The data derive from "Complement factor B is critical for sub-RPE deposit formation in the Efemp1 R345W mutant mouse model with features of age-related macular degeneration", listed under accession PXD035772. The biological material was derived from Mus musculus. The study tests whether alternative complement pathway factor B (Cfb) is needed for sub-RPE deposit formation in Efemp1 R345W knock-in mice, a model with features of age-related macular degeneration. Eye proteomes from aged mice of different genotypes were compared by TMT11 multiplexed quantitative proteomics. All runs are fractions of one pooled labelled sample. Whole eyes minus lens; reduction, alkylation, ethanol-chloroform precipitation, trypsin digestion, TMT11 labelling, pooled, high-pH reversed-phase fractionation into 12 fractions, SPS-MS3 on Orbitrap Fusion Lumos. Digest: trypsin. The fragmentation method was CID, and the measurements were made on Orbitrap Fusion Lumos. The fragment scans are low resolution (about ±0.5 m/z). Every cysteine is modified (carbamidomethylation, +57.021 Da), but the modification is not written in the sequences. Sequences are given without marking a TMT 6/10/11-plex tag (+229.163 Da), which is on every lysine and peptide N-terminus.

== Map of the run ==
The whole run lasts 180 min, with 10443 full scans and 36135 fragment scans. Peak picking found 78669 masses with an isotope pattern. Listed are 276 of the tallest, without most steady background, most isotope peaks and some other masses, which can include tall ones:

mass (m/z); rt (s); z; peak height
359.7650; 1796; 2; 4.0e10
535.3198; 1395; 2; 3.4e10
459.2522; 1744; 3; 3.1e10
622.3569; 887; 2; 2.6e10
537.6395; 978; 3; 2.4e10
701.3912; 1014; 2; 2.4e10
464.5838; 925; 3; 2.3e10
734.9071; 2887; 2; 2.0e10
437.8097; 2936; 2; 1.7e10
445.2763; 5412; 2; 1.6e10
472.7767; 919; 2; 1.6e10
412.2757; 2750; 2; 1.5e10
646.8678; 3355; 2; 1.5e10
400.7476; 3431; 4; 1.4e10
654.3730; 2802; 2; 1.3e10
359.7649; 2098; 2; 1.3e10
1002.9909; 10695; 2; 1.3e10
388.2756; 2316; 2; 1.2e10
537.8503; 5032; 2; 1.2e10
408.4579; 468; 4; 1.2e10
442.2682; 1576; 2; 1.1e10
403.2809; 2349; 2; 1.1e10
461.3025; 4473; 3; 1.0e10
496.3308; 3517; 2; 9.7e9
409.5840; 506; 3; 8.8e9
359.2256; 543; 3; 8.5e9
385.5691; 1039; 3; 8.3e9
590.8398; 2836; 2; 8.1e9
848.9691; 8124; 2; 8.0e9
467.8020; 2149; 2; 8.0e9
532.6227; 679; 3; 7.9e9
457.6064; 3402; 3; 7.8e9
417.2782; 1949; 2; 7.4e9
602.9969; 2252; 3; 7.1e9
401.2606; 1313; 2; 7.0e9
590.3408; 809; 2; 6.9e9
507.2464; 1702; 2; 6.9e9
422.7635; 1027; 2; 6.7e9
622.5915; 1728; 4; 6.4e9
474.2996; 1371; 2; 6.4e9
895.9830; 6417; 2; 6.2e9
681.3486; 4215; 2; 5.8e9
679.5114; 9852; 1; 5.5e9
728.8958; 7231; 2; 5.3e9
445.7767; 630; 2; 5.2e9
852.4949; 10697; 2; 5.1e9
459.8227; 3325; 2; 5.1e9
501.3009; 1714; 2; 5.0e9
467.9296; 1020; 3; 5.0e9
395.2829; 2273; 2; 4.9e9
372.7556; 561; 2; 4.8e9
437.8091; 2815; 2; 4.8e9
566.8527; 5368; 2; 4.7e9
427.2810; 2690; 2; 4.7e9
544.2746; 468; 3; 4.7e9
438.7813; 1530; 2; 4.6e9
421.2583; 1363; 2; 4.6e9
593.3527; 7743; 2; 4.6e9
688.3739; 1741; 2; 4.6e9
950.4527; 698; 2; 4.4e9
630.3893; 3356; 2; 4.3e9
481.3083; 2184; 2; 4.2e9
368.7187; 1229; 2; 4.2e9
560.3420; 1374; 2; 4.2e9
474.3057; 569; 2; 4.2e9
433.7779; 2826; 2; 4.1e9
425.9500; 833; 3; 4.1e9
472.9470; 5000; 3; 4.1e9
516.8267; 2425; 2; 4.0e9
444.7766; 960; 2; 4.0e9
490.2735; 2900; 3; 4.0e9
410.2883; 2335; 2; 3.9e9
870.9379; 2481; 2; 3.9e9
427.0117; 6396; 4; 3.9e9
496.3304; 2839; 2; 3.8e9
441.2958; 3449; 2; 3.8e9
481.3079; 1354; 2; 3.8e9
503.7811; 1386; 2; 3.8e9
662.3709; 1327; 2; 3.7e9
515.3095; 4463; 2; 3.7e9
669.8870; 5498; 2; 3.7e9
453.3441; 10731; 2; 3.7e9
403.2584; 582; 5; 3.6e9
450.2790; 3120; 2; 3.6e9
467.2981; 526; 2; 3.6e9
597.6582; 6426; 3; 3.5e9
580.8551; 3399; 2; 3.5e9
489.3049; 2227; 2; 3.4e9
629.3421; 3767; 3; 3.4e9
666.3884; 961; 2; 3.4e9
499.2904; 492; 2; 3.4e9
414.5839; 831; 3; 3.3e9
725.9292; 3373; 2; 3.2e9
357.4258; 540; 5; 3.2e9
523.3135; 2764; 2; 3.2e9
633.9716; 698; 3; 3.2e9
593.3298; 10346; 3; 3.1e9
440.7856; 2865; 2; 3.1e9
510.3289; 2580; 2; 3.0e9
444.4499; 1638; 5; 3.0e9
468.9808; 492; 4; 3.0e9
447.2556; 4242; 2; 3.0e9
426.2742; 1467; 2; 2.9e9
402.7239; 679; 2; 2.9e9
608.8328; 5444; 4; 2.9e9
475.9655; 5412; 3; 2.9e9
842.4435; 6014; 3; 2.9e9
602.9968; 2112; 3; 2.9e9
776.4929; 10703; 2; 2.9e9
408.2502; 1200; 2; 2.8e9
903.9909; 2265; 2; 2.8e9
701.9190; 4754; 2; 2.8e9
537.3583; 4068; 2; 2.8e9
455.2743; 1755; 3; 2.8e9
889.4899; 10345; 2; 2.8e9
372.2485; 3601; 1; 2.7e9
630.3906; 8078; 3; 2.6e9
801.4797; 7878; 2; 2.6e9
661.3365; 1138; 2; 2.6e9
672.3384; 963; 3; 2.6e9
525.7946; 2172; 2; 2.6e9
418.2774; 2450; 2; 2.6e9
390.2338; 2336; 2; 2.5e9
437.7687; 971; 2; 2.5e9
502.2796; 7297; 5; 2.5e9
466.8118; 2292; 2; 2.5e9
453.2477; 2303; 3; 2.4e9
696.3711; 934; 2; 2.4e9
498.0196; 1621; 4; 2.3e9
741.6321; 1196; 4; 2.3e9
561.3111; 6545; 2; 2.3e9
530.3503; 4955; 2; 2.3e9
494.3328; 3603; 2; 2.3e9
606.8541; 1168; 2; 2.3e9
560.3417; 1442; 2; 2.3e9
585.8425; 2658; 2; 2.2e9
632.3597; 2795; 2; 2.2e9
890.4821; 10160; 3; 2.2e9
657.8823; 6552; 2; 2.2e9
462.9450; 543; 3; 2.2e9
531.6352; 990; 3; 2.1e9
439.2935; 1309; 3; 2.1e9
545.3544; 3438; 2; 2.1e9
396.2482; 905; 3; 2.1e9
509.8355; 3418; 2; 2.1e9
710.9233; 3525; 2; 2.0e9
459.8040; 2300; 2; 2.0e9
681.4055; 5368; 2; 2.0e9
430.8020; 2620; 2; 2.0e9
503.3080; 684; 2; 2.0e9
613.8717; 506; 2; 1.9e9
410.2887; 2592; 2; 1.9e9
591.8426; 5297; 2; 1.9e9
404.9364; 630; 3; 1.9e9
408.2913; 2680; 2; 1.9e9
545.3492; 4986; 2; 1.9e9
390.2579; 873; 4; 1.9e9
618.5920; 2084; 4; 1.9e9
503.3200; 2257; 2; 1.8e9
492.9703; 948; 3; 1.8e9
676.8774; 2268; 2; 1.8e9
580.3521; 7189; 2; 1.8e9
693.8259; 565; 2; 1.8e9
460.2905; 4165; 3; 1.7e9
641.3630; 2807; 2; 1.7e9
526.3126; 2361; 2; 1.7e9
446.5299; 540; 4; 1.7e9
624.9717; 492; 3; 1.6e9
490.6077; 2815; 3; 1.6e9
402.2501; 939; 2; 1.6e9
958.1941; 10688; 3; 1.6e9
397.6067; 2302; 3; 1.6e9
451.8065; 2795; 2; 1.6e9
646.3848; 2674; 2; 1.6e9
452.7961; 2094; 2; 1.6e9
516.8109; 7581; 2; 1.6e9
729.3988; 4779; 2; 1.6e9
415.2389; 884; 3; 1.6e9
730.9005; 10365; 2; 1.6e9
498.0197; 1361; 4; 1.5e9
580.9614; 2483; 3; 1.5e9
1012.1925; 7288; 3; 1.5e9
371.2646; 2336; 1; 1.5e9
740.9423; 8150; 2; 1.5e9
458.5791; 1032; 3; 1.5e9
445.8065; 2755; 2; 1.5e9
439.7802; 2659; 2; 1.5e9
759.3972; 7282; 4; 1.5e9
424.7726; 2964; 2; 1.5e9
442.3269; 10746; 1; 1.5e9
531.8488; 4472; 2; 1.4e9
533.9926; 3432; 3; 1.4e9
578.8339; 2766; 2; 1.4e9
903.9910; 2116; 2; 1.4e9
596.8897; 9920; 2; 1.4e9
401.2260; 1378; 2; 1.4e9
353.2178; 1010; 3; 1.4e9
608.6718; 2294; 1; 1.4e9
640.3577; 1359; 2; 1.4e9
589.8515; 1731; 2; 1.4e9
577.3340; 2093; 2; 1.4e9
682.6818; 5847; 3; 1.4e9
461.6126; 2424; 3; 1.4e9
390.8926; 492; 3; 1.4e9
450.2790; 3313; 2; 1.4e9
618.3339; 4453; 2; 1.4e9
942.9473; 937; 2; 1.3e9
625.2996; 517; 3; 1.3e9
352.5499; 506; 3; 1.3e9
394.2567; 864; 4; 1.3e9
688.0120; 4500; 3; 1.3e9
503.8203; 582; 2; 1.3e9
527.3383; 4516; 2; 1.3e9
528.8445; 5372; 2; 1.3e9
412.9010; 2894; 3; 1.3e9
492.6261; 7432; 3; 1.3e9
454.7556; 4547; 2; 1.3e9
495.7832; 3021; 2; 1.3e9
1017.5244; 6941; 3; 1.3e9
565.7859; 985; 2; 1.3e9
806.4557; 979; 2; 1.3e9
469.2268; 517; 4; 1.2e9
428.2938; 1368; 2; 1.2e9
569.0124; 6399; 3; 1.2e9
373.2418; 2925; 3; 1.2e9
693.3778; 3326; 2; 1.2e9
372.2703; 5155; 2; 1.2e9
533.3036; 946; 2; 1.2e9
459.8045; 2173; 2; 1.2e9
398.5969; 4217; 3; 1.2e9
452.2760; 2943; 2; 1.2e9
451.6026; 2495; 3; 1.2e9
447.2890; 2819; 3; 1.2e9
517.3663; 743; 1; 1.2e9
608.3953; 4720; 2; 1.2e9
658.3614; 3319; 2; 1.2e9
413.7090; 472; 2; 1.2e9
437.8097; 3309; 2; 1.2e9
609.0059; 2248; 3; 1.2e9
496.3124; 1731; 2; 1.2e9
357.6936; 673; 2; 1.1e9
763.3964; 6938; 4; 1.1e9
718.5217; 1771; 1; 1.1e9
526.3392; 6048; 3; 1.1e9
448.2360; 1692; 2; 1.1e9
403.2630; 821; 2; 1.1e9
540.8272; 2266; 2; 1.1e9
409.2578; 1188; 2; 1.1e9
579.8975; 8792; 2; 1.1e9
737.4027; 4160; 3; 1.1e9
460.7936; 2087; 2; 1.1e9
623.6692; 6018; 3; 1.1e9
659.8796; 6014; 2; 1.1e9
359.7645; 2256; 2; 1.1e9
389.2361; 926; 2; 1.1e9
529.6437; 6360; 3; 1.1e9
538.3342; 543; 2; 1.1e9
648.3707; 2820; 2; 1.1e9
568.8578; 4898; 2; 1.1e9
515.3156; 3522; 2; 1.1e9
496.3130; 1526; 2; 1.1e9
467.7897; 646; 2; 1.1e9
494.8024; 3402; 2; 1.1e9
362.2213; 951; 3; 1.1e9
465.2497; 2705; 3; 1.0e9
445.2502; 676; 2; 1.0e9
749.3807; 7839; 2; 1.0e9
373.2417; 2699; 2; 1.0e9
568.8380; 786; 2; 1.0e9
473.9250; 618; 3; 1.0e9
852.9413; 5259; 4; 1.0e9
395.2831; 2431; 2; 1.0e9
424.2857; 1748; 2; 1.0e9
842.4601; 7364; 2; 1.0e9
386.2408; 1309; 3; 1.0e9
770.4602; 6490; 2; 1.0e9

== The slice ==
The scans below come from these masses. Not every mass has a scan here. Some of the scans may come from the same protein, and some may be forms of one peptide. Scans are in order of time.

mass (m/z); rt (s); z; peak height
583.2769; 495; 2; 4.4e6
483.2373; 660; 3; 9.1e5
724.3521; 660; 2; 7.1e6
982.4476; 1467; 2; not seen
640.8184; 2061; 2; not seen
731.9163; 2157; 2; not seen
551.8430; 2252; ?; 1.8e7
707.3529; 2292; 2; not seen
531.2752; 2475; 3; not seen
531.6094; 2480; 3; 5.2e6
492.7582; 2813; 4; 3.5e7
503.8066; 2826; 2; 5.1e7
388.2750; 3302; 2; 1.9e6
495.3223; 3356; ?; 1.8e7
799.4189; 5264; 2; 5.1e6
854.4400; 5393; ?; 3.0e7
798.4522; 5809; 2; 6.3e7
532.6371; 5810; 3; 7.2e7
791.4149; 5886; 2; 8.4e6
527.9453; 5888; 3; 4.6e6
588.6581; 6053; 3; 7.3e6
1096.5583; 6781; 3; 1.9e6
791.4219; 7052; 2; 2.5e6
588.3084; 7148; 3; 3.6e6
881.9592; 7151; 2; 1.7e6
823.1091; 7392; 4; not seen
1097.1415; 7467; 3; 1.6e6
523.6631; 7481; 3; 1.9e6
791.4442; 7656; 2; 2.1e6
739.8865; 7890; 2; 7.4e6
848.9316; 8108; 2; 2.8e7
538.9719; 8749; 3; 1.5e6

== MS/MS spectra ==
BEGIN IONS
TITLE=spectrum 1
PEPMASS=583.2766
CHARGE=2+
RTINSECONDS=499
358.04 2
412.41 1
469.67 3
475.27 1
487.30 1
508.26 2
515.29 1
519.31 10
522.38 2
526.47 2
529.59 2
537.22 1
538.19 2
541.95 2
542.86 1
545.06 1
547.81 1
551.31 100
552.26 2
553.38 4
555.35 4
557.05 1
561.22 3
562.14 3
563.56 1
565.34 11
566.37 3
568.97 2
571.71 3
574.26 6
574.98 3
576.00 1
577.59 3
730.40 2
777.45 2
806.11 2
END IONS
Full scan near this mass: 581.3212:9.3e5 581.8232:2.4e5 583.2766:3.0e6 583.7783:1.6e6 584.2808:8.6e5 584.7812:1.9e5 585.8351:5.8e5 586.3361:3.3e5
Fragment annotation:
y4 565.34
y4 isotope 566.37
p-H2O++ 574.26
Sequences that fit: {"QENENM(ox)R": 0.90}

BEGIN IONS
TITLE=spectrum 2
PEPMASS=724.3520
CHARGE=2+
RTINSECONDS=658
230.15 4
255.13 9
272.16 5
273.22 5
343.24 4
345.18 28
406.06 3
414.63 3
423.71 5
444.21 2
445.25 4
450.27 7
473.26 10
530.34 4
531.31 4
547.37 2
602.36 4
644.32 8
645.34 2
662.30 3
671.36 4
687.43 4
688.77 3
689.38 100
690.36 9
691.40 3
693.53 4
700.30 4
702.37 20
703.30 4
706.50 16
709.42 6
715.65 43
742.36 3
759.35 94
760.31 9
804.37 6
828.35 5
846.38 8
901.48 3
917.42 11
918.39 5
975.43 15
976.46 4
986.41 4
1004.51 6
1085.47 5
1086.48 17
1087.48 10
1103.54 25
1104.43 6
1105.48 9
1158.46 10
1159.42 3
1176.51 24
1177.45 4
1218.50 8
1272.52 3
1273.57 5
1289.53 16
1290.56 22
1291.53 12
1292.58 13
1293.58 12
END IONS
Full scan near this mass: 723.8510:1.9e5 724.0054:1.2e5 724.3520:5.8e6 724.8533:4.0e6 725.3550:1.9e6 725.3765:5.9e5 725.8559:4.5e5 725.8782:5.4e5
Fragment annotation:
y2-NH3 255.13
y2 272.16
y3 343.24
b1 345.18
y4 444.21
a2 445.25
b2 473.26
b3 530.34
y5 531.31
y6 602.36
b4 644.32
b4 isotope 645.34
y7-H2O 671.36
y7 689.38
y7 isotope 690.36
p-H2O++ 715.65
b5-NH3 742.36
b5 759.35
b5 isotope 760.31
y8 804.37
b6-H2O 828.35
b6 846.38
y9-NH3 901.48
b7 917.42
y10 975.43
b8-H2O 986.41
b8 1004.51
y11-H2O 1085.47
y11-NH3 1086.48
y11 1103.54
y11 isotope 1104.43
b9 1105.48
b10-H2O 1158.46
b10 1176.51
b10 isotope 1177.45
b11 1273.57
Sequences that fit: {"DQGNDSASTAPR": 0.99}

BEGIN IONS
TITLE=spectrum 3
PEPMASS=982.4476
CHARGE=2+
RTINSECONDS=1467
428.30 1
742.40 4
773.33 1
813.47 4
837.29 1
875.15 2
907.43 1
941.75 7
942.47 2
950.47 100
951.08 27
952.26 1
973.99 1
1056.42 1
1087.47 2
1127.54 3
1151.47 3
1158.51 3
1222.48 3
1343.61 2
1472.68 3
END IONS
Fragment annotation:
y8 742.40
y9 813.47
b5 837.29
y10 942.47
y12 1127.54
b8 1151.47
b9 1222.48
y14 1343.61
y15 1472.68
Sequences that fit: {"M(ox)DESEANEAPAGEAAAR": 0.90}

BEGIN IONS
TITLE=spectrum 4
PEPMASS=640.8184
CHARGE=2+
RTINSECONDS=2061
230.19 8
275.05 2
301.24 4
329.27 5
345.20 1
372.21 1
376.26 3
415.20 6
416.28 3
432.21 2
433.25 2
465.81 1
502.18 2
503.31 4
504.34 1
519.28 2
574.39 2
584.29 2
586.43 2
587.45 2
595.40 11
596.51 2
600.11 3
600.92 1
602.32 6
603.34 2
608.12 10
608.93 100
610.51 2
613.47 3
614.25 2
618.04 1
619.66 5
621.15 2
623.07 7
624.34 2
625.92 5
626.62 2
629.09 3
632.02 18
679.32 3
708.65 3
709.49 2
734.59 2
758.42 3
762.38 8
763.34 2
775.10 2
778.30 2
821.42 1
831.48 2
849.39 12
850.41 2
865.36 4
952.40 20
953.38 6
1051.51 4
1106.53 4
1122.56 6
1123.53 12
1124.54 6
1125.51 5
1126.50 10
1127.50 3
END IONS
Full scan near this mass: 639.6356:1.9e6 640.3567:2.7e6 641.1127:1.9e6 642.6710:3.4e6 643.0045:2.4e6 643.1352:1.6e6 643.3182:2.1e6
Fragment annotation:
a1 301.24
b1 329.27
y3-NH3 415.20
b2 416.28
y3 432.21
y4-NH3 502.18
b3 503.31
b3 isotope 504.34
b4 602.32
b4 isotope 603.34
p-H2O++ 632.02
y5 679.32
b5 762.38
b5 isotope 763.34
y6 778.30
b6 849.39
b6 isotope 850.41
y7 865.36
y8 952.40
y8 isotope 953.38
b8 1106.53
Sequences that fit: {"VSSVCSPCR": 0.99}

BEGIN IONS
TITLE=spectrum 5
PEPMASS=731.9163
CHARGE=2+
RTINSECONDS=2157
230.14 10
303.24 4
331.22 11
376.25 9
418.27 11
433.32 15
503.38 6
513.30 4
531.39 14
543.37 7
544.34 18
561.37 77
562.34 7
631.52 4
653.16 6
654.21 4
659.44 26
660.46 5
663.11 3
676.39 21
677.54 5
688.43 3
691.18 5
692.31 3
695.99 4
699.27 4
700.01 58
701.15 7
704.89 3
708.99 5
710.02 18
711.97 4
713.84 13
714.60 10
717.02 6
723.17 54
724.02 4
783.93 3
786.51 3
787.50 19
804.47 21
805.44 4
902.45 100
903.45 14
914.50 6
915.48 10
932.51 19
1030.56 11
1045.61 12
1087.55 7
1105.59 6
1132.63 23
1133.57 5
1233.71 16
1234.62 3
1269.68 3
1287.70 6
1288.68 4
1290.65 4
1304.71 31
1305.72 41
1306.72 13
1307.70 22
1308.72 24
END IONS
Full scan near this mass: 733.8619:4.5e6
Fragment annotation:
a1 303.24
b1 331.22
y1 376.25
b2 418.27
y2 433.32
a3 503.38
b3-H2O 513.30
b3 531.39
y3-H2O 543.37
y3-NH3 544.34
y3 561.37
y3 isotope 562.34
b4 659.44
b4 isotope 660.46
y4 676.39
y4 isotope 677.54
p-H2O++ 723.17
y5-H2O 786.51
b5 787.50
y5 804.47
y5 isotope 805.44
b6 902.45
b6 isotope 903.45
y6-H2O 914.50
y6-NH3 915.48
y6 932.51
b7 1030.56
y7 1045.61
b8 1087.55
y8 1132.63
y8 isotope 1133.57
Sequences that fit: {"TSLQQDQGK": 0.99}

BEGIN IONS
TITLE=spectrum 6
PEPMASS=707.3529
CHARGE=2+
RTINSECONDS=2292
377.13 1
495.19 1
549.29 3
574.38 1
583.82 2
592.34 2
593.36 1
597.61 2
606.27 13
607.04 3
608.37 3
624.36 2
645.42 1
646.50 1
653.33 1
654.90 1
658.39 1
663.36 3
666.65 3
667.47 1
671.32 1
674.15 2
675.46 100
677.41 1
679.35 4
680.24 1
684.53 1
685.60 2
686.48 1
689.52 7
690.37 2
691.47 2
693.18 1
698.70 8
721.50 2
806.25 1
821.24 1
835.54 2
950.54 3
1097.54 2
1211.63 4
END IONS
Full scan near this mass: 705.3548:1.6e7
Fragment annotation:
b7++ 549.29
b8++ 606.27
b3 608.37
b4 721.50
b5 835.54
b6 950.54
b8 1211.63
Sequences that fit: {"QHILNDM(ox)NPS": 0.99}

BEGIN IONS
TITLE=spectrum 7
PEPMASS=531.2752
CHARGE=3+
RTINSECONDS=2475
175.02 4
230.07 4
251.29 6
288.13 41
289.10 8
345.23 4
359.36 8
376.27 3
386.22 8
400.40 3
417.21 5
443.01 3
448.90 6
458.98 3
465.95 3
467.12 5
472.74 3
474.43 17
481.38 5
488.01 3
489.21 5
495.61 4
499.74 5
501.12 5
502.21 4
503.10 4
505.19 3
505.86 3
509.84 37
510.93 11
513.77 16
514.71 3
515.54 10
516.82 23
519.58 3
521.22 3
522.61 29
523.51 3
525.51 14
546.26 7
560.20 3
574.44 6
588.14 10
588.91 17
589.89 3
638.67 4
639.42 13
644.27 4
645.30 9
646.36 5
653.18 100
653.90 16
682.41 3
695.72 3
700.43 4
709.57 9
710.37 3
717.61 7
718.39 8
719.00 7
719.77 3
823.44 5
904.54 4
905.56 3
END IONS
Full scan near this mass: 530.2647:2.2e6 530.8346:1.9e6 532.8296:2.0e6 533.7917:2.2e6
Fragment annotation:
y1 175.02
y2 288.13
b1 386.22
y3 417.21
b6++ 474.43
p-H2O+++ 525.51
b8++ or b3 588.14
y5 645.30
b9++ 653.18
b10++ 709.57
Sequences that fit: {"RDSETEVEELR": 0.99}

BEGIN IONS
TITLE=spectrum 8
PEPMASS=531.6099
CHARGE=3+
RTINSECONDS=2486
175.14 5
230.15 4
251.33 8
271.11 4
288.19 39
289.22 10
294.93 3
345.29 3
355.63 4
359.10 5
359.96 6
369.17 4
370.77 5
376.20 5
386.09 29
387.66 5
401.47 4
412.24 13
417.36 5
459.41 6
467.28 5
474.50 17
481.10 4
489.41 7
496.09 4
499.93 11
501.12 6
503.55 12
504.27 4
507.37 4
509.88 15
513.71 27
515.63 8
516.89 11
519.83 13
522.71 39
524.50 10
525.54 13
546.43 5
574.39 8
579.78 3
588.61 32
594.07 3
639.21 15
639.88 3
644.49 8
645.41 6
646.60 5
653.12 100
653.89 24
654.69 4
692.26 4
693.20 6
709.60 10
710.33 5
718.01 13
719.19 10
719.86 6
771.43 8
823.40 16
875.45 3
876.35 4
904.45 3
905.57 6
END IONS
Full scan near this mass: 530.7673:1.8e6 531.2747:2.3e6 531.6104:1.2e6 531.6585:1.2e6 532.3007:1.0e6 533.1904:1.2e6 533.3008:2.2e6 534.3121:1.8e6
Fragment annotation:
y1 175.14
y2 288.19
b1 386.09
y6++ 387.66
y3 417.36
b6++ 474.50
p-H2O+++ 525.54
b8++ 588.61
b9++ 653.12
b10++ 709.60
y7 875.45
Sequences that fit: {"RDSETEVEELR as its M+1 isotope": 0.99}

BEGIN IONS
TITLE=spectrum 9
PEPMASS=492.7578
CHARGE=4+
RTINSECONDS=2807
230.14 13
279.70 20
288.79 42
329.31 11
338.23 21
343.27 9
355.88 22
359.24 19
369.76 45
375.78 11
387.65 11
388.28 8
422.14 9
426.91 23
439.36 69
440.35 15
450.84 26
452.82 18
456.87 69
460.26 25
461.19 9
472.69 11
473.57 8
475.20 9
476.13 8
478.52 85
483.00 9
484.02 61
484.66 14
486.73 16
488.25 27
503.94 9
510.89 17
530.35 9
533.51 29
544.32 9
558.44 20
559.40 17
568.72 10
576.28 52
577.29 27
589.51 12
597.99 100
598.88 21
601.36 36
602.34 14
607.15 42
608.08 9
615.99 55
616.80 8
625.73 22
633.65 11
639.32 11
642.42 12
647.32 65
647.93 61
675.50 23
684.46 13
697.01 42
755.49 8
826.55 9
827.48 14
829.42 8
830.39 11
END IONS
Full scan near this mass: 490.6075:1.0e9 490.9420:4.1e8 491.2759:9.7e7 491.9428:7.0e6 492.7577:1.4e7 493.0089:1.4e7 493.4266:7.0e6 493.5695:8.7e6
Fragment annotation:
y4++ 288.79
y2 338.23
b1 359.24
b4++ 369.76
b5++ 426.91
y3 439.36
y3 isotope 440.35
y11+++ 456.87
a2 460.26
b6++ 484.02
b2 488.25
b7++ 533.51
y4 576.28
b8++ 597.99
b3 601.36
b3 isotope 602.34
y10++ 615.99
b9++ 647.32
y5 or y11-H2O++ 675.50
y11++ 684.46
b10++ 697.01
Sequences that fit: {"EEIHNNVEVVHTYR": 0.99}

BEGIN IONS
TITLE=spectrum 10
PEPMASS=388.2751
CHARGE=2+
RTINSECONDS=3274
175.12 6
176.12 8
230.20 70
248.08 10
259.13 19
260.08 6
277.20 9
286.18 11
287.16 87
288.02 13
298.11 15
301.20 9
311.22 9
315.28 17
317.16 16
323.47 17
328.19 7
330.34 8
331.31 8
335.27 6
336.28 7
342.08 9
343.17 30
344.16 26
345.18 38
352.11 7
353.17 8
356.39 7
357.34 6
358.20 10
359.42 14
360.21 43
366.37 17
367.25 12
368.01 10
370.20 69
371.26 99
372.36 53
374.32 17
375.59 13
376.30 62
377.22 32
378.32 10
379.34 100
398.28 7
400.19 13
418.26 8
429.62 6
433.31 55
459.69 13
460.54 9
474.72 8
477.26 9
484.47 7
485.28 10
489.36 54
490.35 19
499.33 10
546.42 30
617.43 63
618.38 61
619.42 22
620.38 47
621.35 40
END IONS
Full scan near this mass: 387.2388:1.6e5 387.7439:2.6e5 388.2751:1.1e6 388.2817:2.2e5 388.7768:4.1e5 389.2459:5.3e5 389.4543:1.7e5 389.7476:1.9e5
Fragment annotation: nothing assigned
Sequences that fit: no reliable match

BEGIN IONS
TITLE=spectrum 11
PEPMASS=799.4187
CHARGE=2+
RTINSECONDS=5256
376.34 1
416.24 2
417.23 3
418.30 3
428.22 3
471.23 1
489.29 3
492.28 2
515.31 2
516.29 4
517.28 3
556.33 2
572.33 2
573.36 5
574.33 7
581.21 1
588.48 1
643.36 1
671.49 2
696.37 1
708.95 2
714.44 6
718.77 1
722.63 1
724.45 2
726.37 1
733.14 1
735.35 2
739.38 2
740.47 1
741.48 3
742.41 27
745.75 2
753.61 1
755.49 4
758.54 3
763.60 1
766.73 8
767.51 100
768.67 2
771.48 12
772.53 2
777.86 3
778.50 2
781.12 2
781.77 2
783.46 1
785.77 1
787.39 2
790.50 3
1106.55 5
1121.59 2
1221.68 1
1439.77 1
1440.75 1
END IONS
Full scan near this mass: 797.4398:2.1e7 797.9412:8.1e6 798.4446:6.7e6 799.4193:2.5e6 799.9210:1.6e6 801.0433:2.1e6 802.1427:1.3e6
Fragment annotation:
y2 489.29
y4 778.50
p-H2O++ 790.50
y7 1106.55
Sequences that fit: {"M(ox)DSQICELK": 0.90}

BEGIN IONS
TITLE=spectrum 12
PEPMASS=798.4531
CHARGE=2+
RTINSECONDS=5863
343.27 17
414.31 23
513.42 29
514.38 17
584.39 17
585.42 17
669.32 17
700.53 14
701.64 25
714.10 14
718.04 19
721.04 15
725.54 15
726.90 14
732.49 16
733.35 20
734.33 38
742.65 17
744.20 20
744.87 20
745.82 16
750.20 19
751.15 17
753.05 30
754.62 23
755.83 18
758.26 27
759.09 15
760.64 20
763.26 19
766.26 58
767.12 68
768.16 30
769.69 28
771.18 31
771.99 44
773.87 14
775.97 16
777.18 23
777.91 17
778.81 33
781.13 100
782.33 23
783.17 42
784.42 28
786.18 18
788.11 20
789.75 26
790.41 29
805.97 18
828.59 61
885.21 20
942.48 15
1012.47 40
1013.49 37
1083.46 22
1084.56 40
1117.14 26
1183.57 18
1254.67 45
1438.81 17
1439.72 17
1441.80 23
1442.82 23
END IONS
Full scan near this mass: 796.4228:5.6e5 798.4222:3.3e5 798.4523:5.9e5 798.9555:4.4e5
Fragment annotation:
b1 343.27
b2 414.31
b3 513.42
b4 584.39
p-H2O++ 789.75
y6 1012.47
y7 1083.46
Sequences that fit: {"IAVAAQNCYK": 0.90}

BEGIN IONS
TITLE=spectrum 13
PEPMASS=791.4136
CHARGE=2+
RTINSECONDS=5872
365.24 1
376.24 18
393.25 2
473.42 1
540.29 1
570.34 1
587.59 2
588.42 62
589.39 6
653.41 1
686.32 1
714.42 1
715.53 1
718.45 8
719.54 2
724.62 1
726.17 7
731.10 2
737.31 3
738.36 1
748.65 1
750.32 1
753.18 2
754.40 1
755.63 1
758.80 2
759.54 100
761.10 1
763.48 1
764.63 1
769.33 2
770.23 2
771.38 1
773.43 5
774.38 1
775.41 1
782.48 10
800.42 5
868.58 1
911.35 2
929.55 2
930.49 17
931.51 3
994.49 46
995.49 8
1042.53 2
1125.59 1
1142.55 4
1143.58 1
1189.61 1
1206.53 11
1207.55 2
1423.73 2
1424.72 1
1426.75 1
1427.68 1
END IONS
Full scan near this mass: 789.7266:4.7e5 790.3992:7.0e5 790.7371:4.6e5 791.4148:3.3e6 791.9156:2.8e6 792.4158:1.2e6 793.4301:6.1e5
Fragment annotation:
y1 376.24
y3 588.42
y3 isotope 589.39
y5 800.42
b6 994.49
b6 isotope 995.49
b8 1206.53
b8 isotope 1207.55
Sequences that fit: {"YM(ox)LEPDPDK": 0.99}

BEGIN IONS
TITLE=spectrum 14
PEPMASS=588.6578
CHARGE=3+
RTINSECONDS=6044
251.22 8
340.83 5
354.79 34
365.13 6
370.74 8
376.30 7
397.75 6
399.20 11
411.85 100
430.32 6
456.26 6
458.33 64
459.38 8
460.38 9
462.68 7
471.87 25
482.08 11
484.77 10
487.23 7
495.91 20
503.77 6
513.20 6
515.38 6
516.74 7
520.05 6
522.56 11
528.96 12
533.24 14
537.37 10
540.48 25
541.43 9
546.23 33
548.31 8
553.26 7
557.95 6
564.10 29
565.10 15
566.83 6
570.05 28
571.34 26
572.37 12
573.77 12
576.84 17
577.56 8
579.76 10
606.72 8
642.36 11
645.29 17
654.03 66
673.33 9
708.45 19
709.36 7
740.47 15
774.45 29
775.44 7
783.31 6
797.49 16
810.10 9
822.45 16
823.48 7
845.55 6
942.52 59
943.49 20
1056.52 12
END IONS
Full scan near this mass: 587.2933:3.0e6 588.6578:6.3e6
Fragment annotation:
b4++ 354.79
b5++ 411.85
b2 458.33
b2 isotope 459.38
b6++ 460.38
y9++ 471.87
b7++ 495.91
y10++ 528.96
b8-H2O++ 537.37
b8++ 546.23
b3 571.34
b3 isotope 572.37
y12++ 654.03
y6 673.33
b4 708.45
b4 isotope 709.36
y7 774.45
y7 isotope 775.44
b5 822.45
b5 isotope 823.48
y8 845.55
y9 942.52
y9 isotope 943.49
y10 1056.52
Sequences that fit: {"IDIHNPATNEVVGR": 0.99}

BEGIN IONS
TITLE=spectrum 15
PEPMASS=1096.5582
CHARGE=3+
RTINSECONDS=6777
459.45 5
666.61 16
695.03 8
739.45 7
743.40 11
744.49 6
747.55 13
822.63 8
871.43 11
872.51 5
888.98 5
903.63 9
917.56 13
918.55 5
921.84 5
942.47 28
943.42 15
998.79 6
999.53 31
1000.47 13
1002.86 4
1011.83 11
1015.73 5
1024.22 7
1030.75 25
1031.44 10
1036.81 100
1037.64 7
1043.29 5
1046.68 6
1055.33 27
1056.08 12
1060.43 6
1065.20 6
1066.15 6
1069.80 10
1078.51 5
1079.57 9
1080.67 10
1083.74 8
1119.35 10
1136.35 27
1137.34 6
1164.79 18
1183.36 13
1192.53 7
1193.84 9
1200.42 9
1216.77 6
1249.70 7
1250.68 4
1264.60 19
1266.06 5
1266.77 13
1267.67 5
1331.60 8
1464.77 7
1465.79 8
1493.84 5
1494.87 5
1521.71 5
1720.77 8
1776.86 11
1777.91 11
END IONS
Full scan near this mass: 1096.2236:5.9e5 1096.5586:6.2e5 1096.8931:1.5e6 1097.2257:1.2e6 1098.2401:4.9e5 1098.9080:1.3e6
Fragment annotation: nothing assigned
Sequences that fit: no confident match

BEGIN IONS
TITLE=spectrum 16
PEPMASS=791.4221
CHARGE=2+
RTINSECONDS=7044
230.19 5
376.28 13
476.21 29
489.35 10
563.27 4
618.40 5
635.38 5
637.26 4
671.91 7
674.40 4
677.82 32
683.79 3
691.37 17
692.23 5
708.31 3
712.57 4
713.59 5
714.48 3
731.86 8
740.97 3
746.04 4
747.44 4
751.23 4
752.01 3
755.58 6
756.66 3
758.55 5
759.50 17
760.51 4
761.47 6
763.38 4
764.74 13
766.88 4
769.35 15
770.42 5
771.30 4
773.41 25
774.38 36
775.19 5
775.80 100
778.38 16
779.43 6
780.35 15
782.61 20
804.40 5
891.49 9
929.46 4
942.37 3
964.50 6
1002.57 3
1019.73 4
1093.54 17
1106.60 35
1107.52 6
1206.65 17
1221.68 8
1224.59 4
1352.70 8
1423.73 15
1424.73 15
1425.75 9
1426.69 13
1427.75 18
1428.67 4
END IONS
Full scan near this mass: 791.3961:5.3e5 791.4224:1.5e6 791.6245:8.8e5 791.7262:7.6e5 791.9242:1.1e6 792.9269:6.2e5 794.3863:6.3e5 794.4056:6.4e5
Against scan 11, this peptide measures about 15.99 Da lighter. Shared peaks include scan 11's y2, y4 and y7.
Fragment annotation:
y1 376.28
b2 476.21
y2 489.35
b3 563.27
y3 618.40
b4-NH3 674.40
b4 691.37
b4 isotope 692.23
y4-NH3 761.47
y4 778.38
y4 isotope 779.43
p-H2O++ 782.61
b5 804.40
y5 891.49
b6 964.50
y6-NH3 1002.57
b7 1093.54
y7 1106.60
y7 isotope 1107.52
b8 1206.65
y8 1221.68
Sequences that fit: {"MDSQICELK": 0.99}

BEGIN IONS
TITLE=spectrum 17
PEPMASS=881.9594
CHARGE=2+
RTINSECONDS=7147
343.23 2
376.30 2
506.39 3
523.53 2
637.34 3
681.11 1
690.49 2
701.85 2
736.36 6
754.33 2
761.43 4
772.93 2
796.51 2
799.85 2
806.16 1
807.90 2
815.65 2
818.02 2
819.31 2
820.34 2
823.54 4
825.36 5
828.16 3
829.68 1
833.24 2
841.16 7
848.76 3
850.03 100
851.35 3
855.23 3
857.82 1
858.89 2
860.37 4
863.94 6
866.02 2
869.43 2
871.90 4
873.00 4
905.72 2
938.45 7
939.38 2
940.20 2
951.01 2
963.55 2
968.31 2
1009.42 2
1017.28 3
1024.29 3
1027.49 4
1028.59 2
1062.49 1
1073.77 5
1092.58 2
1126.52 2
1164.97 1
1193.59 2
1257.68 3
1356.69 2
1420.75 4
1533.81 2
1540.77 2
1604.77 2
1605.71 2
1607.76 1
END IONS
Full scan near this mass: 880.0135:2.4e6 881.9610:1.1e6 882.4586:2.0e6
Fragment annotation:
b1 343.23
b2 506.39
b3 637.34
b5 823.54
y6 825.36
p-H2O++ 873.00
b6 938.45
b6 isotope 939.38
y8 1027.49
y8 isotope 1028.59
y10 1257.68
y11 1420.75
Sequences that fit: {"LYMVSDASGSM(ox)K": 0.99}

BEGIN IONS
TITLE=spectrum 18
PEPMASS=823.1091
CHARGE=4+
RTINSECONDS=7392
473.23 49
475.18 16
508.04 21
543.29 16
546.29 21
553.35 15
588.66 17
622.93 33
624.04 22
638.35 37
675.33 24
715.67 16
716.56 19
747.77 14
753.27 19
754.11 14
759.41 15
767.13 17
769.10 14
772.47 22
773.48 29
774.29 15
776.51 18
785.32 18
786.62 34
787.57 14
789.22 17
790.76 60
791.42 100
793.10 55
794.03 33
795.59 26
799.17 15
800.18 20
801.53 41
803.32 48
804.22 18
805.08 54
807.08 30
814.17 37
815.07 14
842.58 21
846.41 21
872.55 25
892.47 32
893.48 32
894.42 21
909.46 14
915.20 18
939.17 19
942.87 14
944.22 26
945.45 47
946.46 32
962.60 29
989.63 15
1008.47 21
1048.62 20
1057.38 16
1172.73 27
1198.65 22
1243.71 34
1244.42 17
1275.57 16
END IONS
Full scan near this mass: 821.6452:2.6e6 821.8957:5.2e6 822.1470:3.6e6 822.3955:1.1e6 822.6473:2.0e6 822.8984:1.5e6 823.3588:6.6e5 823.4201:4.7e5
Fragment annotation:
y4 475.18
y5 546.29
y6 675.33
y7-H2O 785.32
y7 803.32
y7 isotope 804.22
b6 846.41
y16++ 942.87
b7 945.45
b7 isotope 946.46
y18++ 1057.38
y20++ 1172.73
b20++ 1243.71
b10 1275.57
Sequences that fit: {"EAEESAVCAVEDM(ox)ECSDTQVQEAAQTR as its M+1 isotope": 0.90}

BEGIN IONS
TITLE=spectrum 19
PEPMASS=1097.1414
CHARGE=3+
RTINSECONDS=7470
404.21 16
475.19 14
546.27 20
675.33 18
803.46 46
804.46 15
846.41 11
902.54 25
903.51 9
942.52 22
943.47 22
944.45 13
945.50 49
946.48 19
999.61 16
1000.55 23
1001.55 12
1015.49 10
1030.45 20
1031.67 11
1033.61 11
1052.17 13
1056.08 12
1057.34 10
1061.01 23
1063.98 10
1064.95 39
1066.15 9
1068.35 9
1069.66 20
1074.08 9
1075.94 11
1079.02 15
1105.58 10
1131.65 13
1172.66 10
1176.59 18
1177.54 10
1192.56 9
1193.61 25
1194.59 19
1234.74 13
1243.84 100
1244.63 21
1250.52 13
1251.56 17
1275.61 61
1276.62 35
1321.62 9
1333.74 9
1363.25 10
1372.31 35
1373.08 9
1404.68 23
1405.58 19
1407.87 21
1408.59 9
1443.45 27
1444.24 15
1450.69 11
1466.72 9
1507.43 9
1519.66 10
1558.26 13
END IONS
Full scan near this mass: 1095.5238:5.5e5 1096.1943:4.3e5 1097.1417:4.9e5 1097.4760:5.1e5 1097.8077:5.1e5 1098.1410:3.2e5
Fragment annotation:
y3 404.21
y4 475.19
y5 546.27
y6 675.33
y7 803.46
y7 isotope 804.46
b6 846.41
y8 902.54
y8 isotope 903.51
b7 945.50
b7 isotope 946.48
y9 1030.45
b8 1105.58
y10 1131.65
y20++ 1172.66
b9 1176.59
b9 isotope 1177.54
b20-H2O++ 1234.74
b20++ 1243.84
b10 1275.61
b10 isotope 1276.62
y12 1333.74
b22-H2O++ 1363.25
b22++ 1372.31
b11 1404.68
b11 isotope 1405.58
b23++ 1407.87
b24++ 1443.45
b25++ 1507.43
b12 1519.66
Sequences that fit: {"EAEESAVCAVEDM(ox)ECSDTQVQEAAQTR as its M+1 isotope": 0.98}

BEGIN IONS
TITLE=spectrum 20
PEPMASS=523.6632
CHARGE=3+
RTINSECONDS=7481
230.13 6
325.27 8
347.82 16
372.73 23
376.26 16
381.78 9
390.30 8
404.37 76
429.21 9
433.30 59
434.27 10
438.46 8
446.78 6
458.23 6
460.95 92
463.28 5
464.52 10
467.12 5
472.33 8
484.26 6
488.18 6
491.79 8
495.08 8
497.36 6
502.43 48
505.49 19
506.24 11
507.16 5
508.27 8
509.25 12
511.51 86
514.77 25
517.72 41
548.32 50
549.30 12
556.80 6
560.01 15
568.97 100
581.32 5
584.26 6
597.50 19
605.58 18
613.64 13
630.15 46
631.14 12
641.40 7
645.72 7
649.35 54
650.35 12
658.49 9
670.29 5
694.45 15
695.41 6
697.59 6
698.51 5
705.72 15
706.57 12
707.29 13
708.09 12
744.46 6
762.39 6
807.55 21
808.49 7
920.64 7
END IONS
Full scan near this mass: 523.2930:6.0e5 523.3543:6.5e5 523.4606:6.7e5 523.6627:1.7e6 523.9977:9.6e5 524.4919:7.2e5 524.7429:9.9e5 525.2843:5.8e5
Fragment annotation:
y4++ 325.27
b4++ 347.82
y5-H2O++ 372.73
y1 376.26
y5++ 381.78
b5++ 404.37
y2 433.30
y2 isotope 434.27
y6++ 438.46
b6++ 460.95
y7++ 495.08
b7-H2O++ 502.43
b7++ 511.51
p-H2O+++ 517.72
y3 548.32
y3 isotope 549.30
b8-H2O++ 560.01
b8++ 568.97
b3 581.32
b9++ 597.50
y4 649.35
y4 isotope 650.35
b4 694.45
b4 isotope 695.41
y5-H2O 744.46
y5 762.39
b5 807.55
b5 isotope 808.49
b6 920.64
Sequences that fit: {"HTIILLTDGK": 0.99}

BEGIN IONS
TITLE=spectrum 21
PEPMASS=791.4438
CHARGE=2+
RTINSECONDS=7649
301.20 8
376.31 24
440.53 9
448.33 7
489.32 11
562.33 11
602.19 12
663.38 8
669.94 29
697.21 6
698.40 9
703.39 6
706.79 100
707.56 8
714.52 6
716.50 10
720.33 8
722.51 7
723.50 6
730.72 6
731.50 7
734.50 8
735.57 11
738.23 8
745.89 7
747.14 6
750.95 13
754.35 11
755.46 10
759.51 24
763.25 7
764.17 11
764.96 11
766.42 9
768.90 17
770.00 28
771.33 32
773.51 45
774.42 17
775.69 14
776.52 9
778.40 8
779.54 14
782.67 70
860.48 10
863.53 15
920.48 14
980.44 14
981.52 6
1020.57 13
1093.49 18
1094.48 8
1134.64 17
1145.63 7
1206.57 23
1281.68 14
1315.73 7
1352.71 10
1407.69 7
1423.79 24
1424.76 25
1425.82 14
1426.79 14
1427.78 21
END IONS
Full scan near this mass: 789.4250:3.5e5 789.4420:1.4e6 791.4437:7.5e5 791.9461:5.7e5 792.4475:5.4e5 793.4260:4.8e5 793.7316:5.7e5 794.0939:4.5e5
Fragment annotation:
b1 301.20
y1 376.31
b2 448.33
y2 489.32
b3 562.33
y4-H2O 698.40
y4 716.50
b4 722.51
p-H2O++ 782.67
y6 860.48
b7 980.44
b7 isotope 981.52
y7 1020.57
b8 1093.49
b8 isotope 1094.48
y8 1134.64
b9 1206.57
y9 1281.68
Sequences that fit: {"AFNCGSNLLK": 0.99}

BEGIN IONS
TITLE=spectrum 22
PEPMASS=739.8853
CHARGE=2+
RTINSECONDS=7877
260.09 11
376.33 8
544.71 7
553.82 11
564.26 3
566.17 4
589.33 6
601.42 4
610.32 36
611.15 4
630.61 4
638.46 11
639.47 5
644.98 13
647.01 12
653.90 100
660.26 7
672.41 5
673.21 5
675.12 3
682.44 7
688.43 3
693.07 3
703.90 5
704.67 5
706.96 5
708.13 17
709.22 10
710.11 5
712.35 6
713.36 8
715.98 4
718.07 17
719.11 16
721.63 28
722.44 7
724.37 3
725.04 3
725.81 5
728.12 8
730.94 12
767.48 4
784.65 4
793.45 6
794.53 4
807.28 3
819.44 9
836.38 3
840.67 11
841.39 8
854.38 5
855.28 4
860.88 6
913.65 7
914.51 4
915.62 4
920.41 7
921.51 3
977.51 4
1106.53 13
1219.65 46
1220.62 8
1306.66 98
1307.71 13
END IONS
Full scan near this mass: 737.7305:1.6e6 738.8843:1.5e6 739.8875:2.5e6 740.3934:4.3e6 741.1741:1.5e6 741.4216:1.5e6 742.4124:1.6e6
Fragment annotation:
y3 260.09
b4 601.42
y7 660.26
b5 672.41
p-H2O++ 730.94
y8 807.28
b6 819.44
b7 920.41
b7 isotope 921.51
b8 977.51
b9 1106.53
b10 1219.65
b10 isotope 1220.62
b11 1306.66
b11 isotope 1307.71
Sequences that fit: {"VTNGAFTGEISPG": 0.99}

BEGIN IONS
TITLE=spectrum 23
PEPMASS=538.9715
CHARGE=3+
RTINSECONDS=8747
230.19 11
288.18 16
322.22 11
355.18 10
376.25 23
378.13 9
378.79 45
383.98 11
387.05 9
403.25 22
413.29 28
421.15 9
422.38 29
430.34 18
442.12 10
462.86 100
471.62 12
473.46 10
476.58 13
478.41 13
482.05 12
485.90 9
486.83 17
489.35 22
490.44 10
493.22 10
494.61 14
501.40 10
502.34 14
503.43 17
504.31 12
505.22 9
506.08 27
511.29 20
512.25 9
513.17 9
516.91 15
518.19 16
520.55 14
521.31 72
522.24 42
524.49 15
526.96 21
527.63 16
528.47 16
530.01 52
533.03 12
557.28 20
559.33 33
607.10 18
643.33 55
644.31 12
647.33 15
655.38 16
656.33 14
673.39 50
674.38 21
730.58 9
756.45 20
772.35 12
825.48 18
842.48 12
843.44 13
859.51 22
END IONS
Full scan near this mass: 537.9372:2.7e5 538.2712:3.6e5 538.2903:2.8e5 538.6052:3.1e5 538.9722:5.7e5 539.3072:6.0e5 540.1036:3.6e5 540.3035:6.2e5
Fragment annotation:
y2 288.18
y3 403.25
b6++ 422.38
y8++ 430.34
b7-H2O++ 462.86
y9++ 486.83
y4 502.34
b9++ 557.28
y5 559.33
b10++ 607.10
b4 643.33
b4 isotope 644.31
y6 673.39
y6 isotope 674.38
b5 756.45
y7 772.35
b6-H2O 825.48
b6 843.44
y8 859.51
Sequences that fit: {"GDQILSVNGVDLR": 0.99}

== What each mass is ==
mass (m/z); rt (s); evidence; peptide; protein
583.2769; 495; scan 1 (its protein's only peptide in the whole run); QENENM(ox)R; Daam1 (rests on one peptide)
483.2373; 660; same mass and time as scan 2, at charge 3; DQGNDSASTAPR; Oxr1
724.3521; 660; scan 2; DQGNDSASTAPR; Oxr1
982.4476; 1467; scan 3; M(ox)DESEANEAPAGEAAAR; Oxr1
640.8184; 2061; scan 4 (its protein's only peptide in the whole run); VSSVCSPCR; Krtap13-1 (or a close relative) (rests on one peptide)
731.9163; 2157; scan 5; TSLQQDQGK; Mycbp2
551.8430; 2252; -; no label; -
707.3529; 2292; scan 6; QHILNDM(ox)NPS; Ndrg1
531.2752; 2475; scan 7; RDSETEVEELR; Oxr1
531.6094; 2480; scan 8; RDSETEVEELR as its M+1 isotope; Oxr1
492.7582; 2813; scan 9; EEIHNNVEVVHTYR; Ndrg1
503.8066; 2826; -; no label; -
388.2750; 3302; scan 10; no label; -
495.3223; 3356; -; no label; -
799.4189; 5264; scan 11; M(ox)DSQICELK; Cdnf
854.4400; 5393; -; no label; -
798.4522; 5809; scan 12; IAVAAQNCYK; Tpi1
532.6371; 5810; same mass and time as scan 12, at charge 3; IAVAAQNCYK; Tpi1
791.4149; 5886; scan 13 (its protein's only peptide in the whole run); YM(ox)LEPDPDK; Aak1 (rests on one peptide)
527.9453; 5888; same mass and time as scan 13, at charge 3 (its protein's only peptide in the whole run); YM(ox)LEPDPDK; Aak1 (rests on one peptide)
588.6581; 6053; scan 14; IDIHNPATNEVVGR; Aldh6a1
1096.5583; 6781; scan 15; no label; -
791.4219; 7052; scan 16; MDSQICELK; Cdnf
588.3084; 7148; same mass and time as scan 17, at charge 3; LYMVSDASGSM(ox)K; Scin
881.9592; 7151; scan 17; LYMVSDASGSM(ox)K; Scin
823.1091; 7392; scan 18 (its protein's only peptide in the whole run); EAEESAVCAVEDM(ox)ECSDTQVQEAAQTR as its M+1 isotope; Vrk1 (rests on one peptide)
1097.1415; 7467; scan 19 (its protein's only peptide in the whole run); EAEESAVCAVEDM(ox)ECSDTQVQEAAQTR as its M+1 isotope; Vrk1 (rests on one peptide)
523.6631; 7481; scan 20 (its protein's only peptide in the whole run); HTIILLTDGK; Complement C2 (B8JJN0) (rests on one peptide)
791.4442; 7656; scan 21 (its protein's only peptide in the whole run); AFNCGSNLLK; Zfp41 (rests on one peptide)
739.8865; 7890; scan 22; VTNGAFTGEISPG; Tpi1
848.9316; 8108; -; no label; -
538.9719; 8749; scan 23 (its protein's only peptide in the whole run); GDQILSVNGVDLR; Dlg4 (rests on one peptide)

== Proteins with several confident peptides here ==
- Scans 2, 3, 7 and 8: 3 peptides of Oxidation resistance protein 1 (Oxr1, Q4KMM3). These scans cover residues 318-329, 486-496 and 626-642 of its 866 residues.
- Scans 6 and 9: 2 peptides of Protein NDRG1 (Ndrg1, Q62433). These scans cover residues 199-222 of its 394 residues.
- Scans 12 and 22: 2 peptides of Triosephosphate isomerase (Tpi1, P17751). These scans cover residues 60-82 of its 249 residues.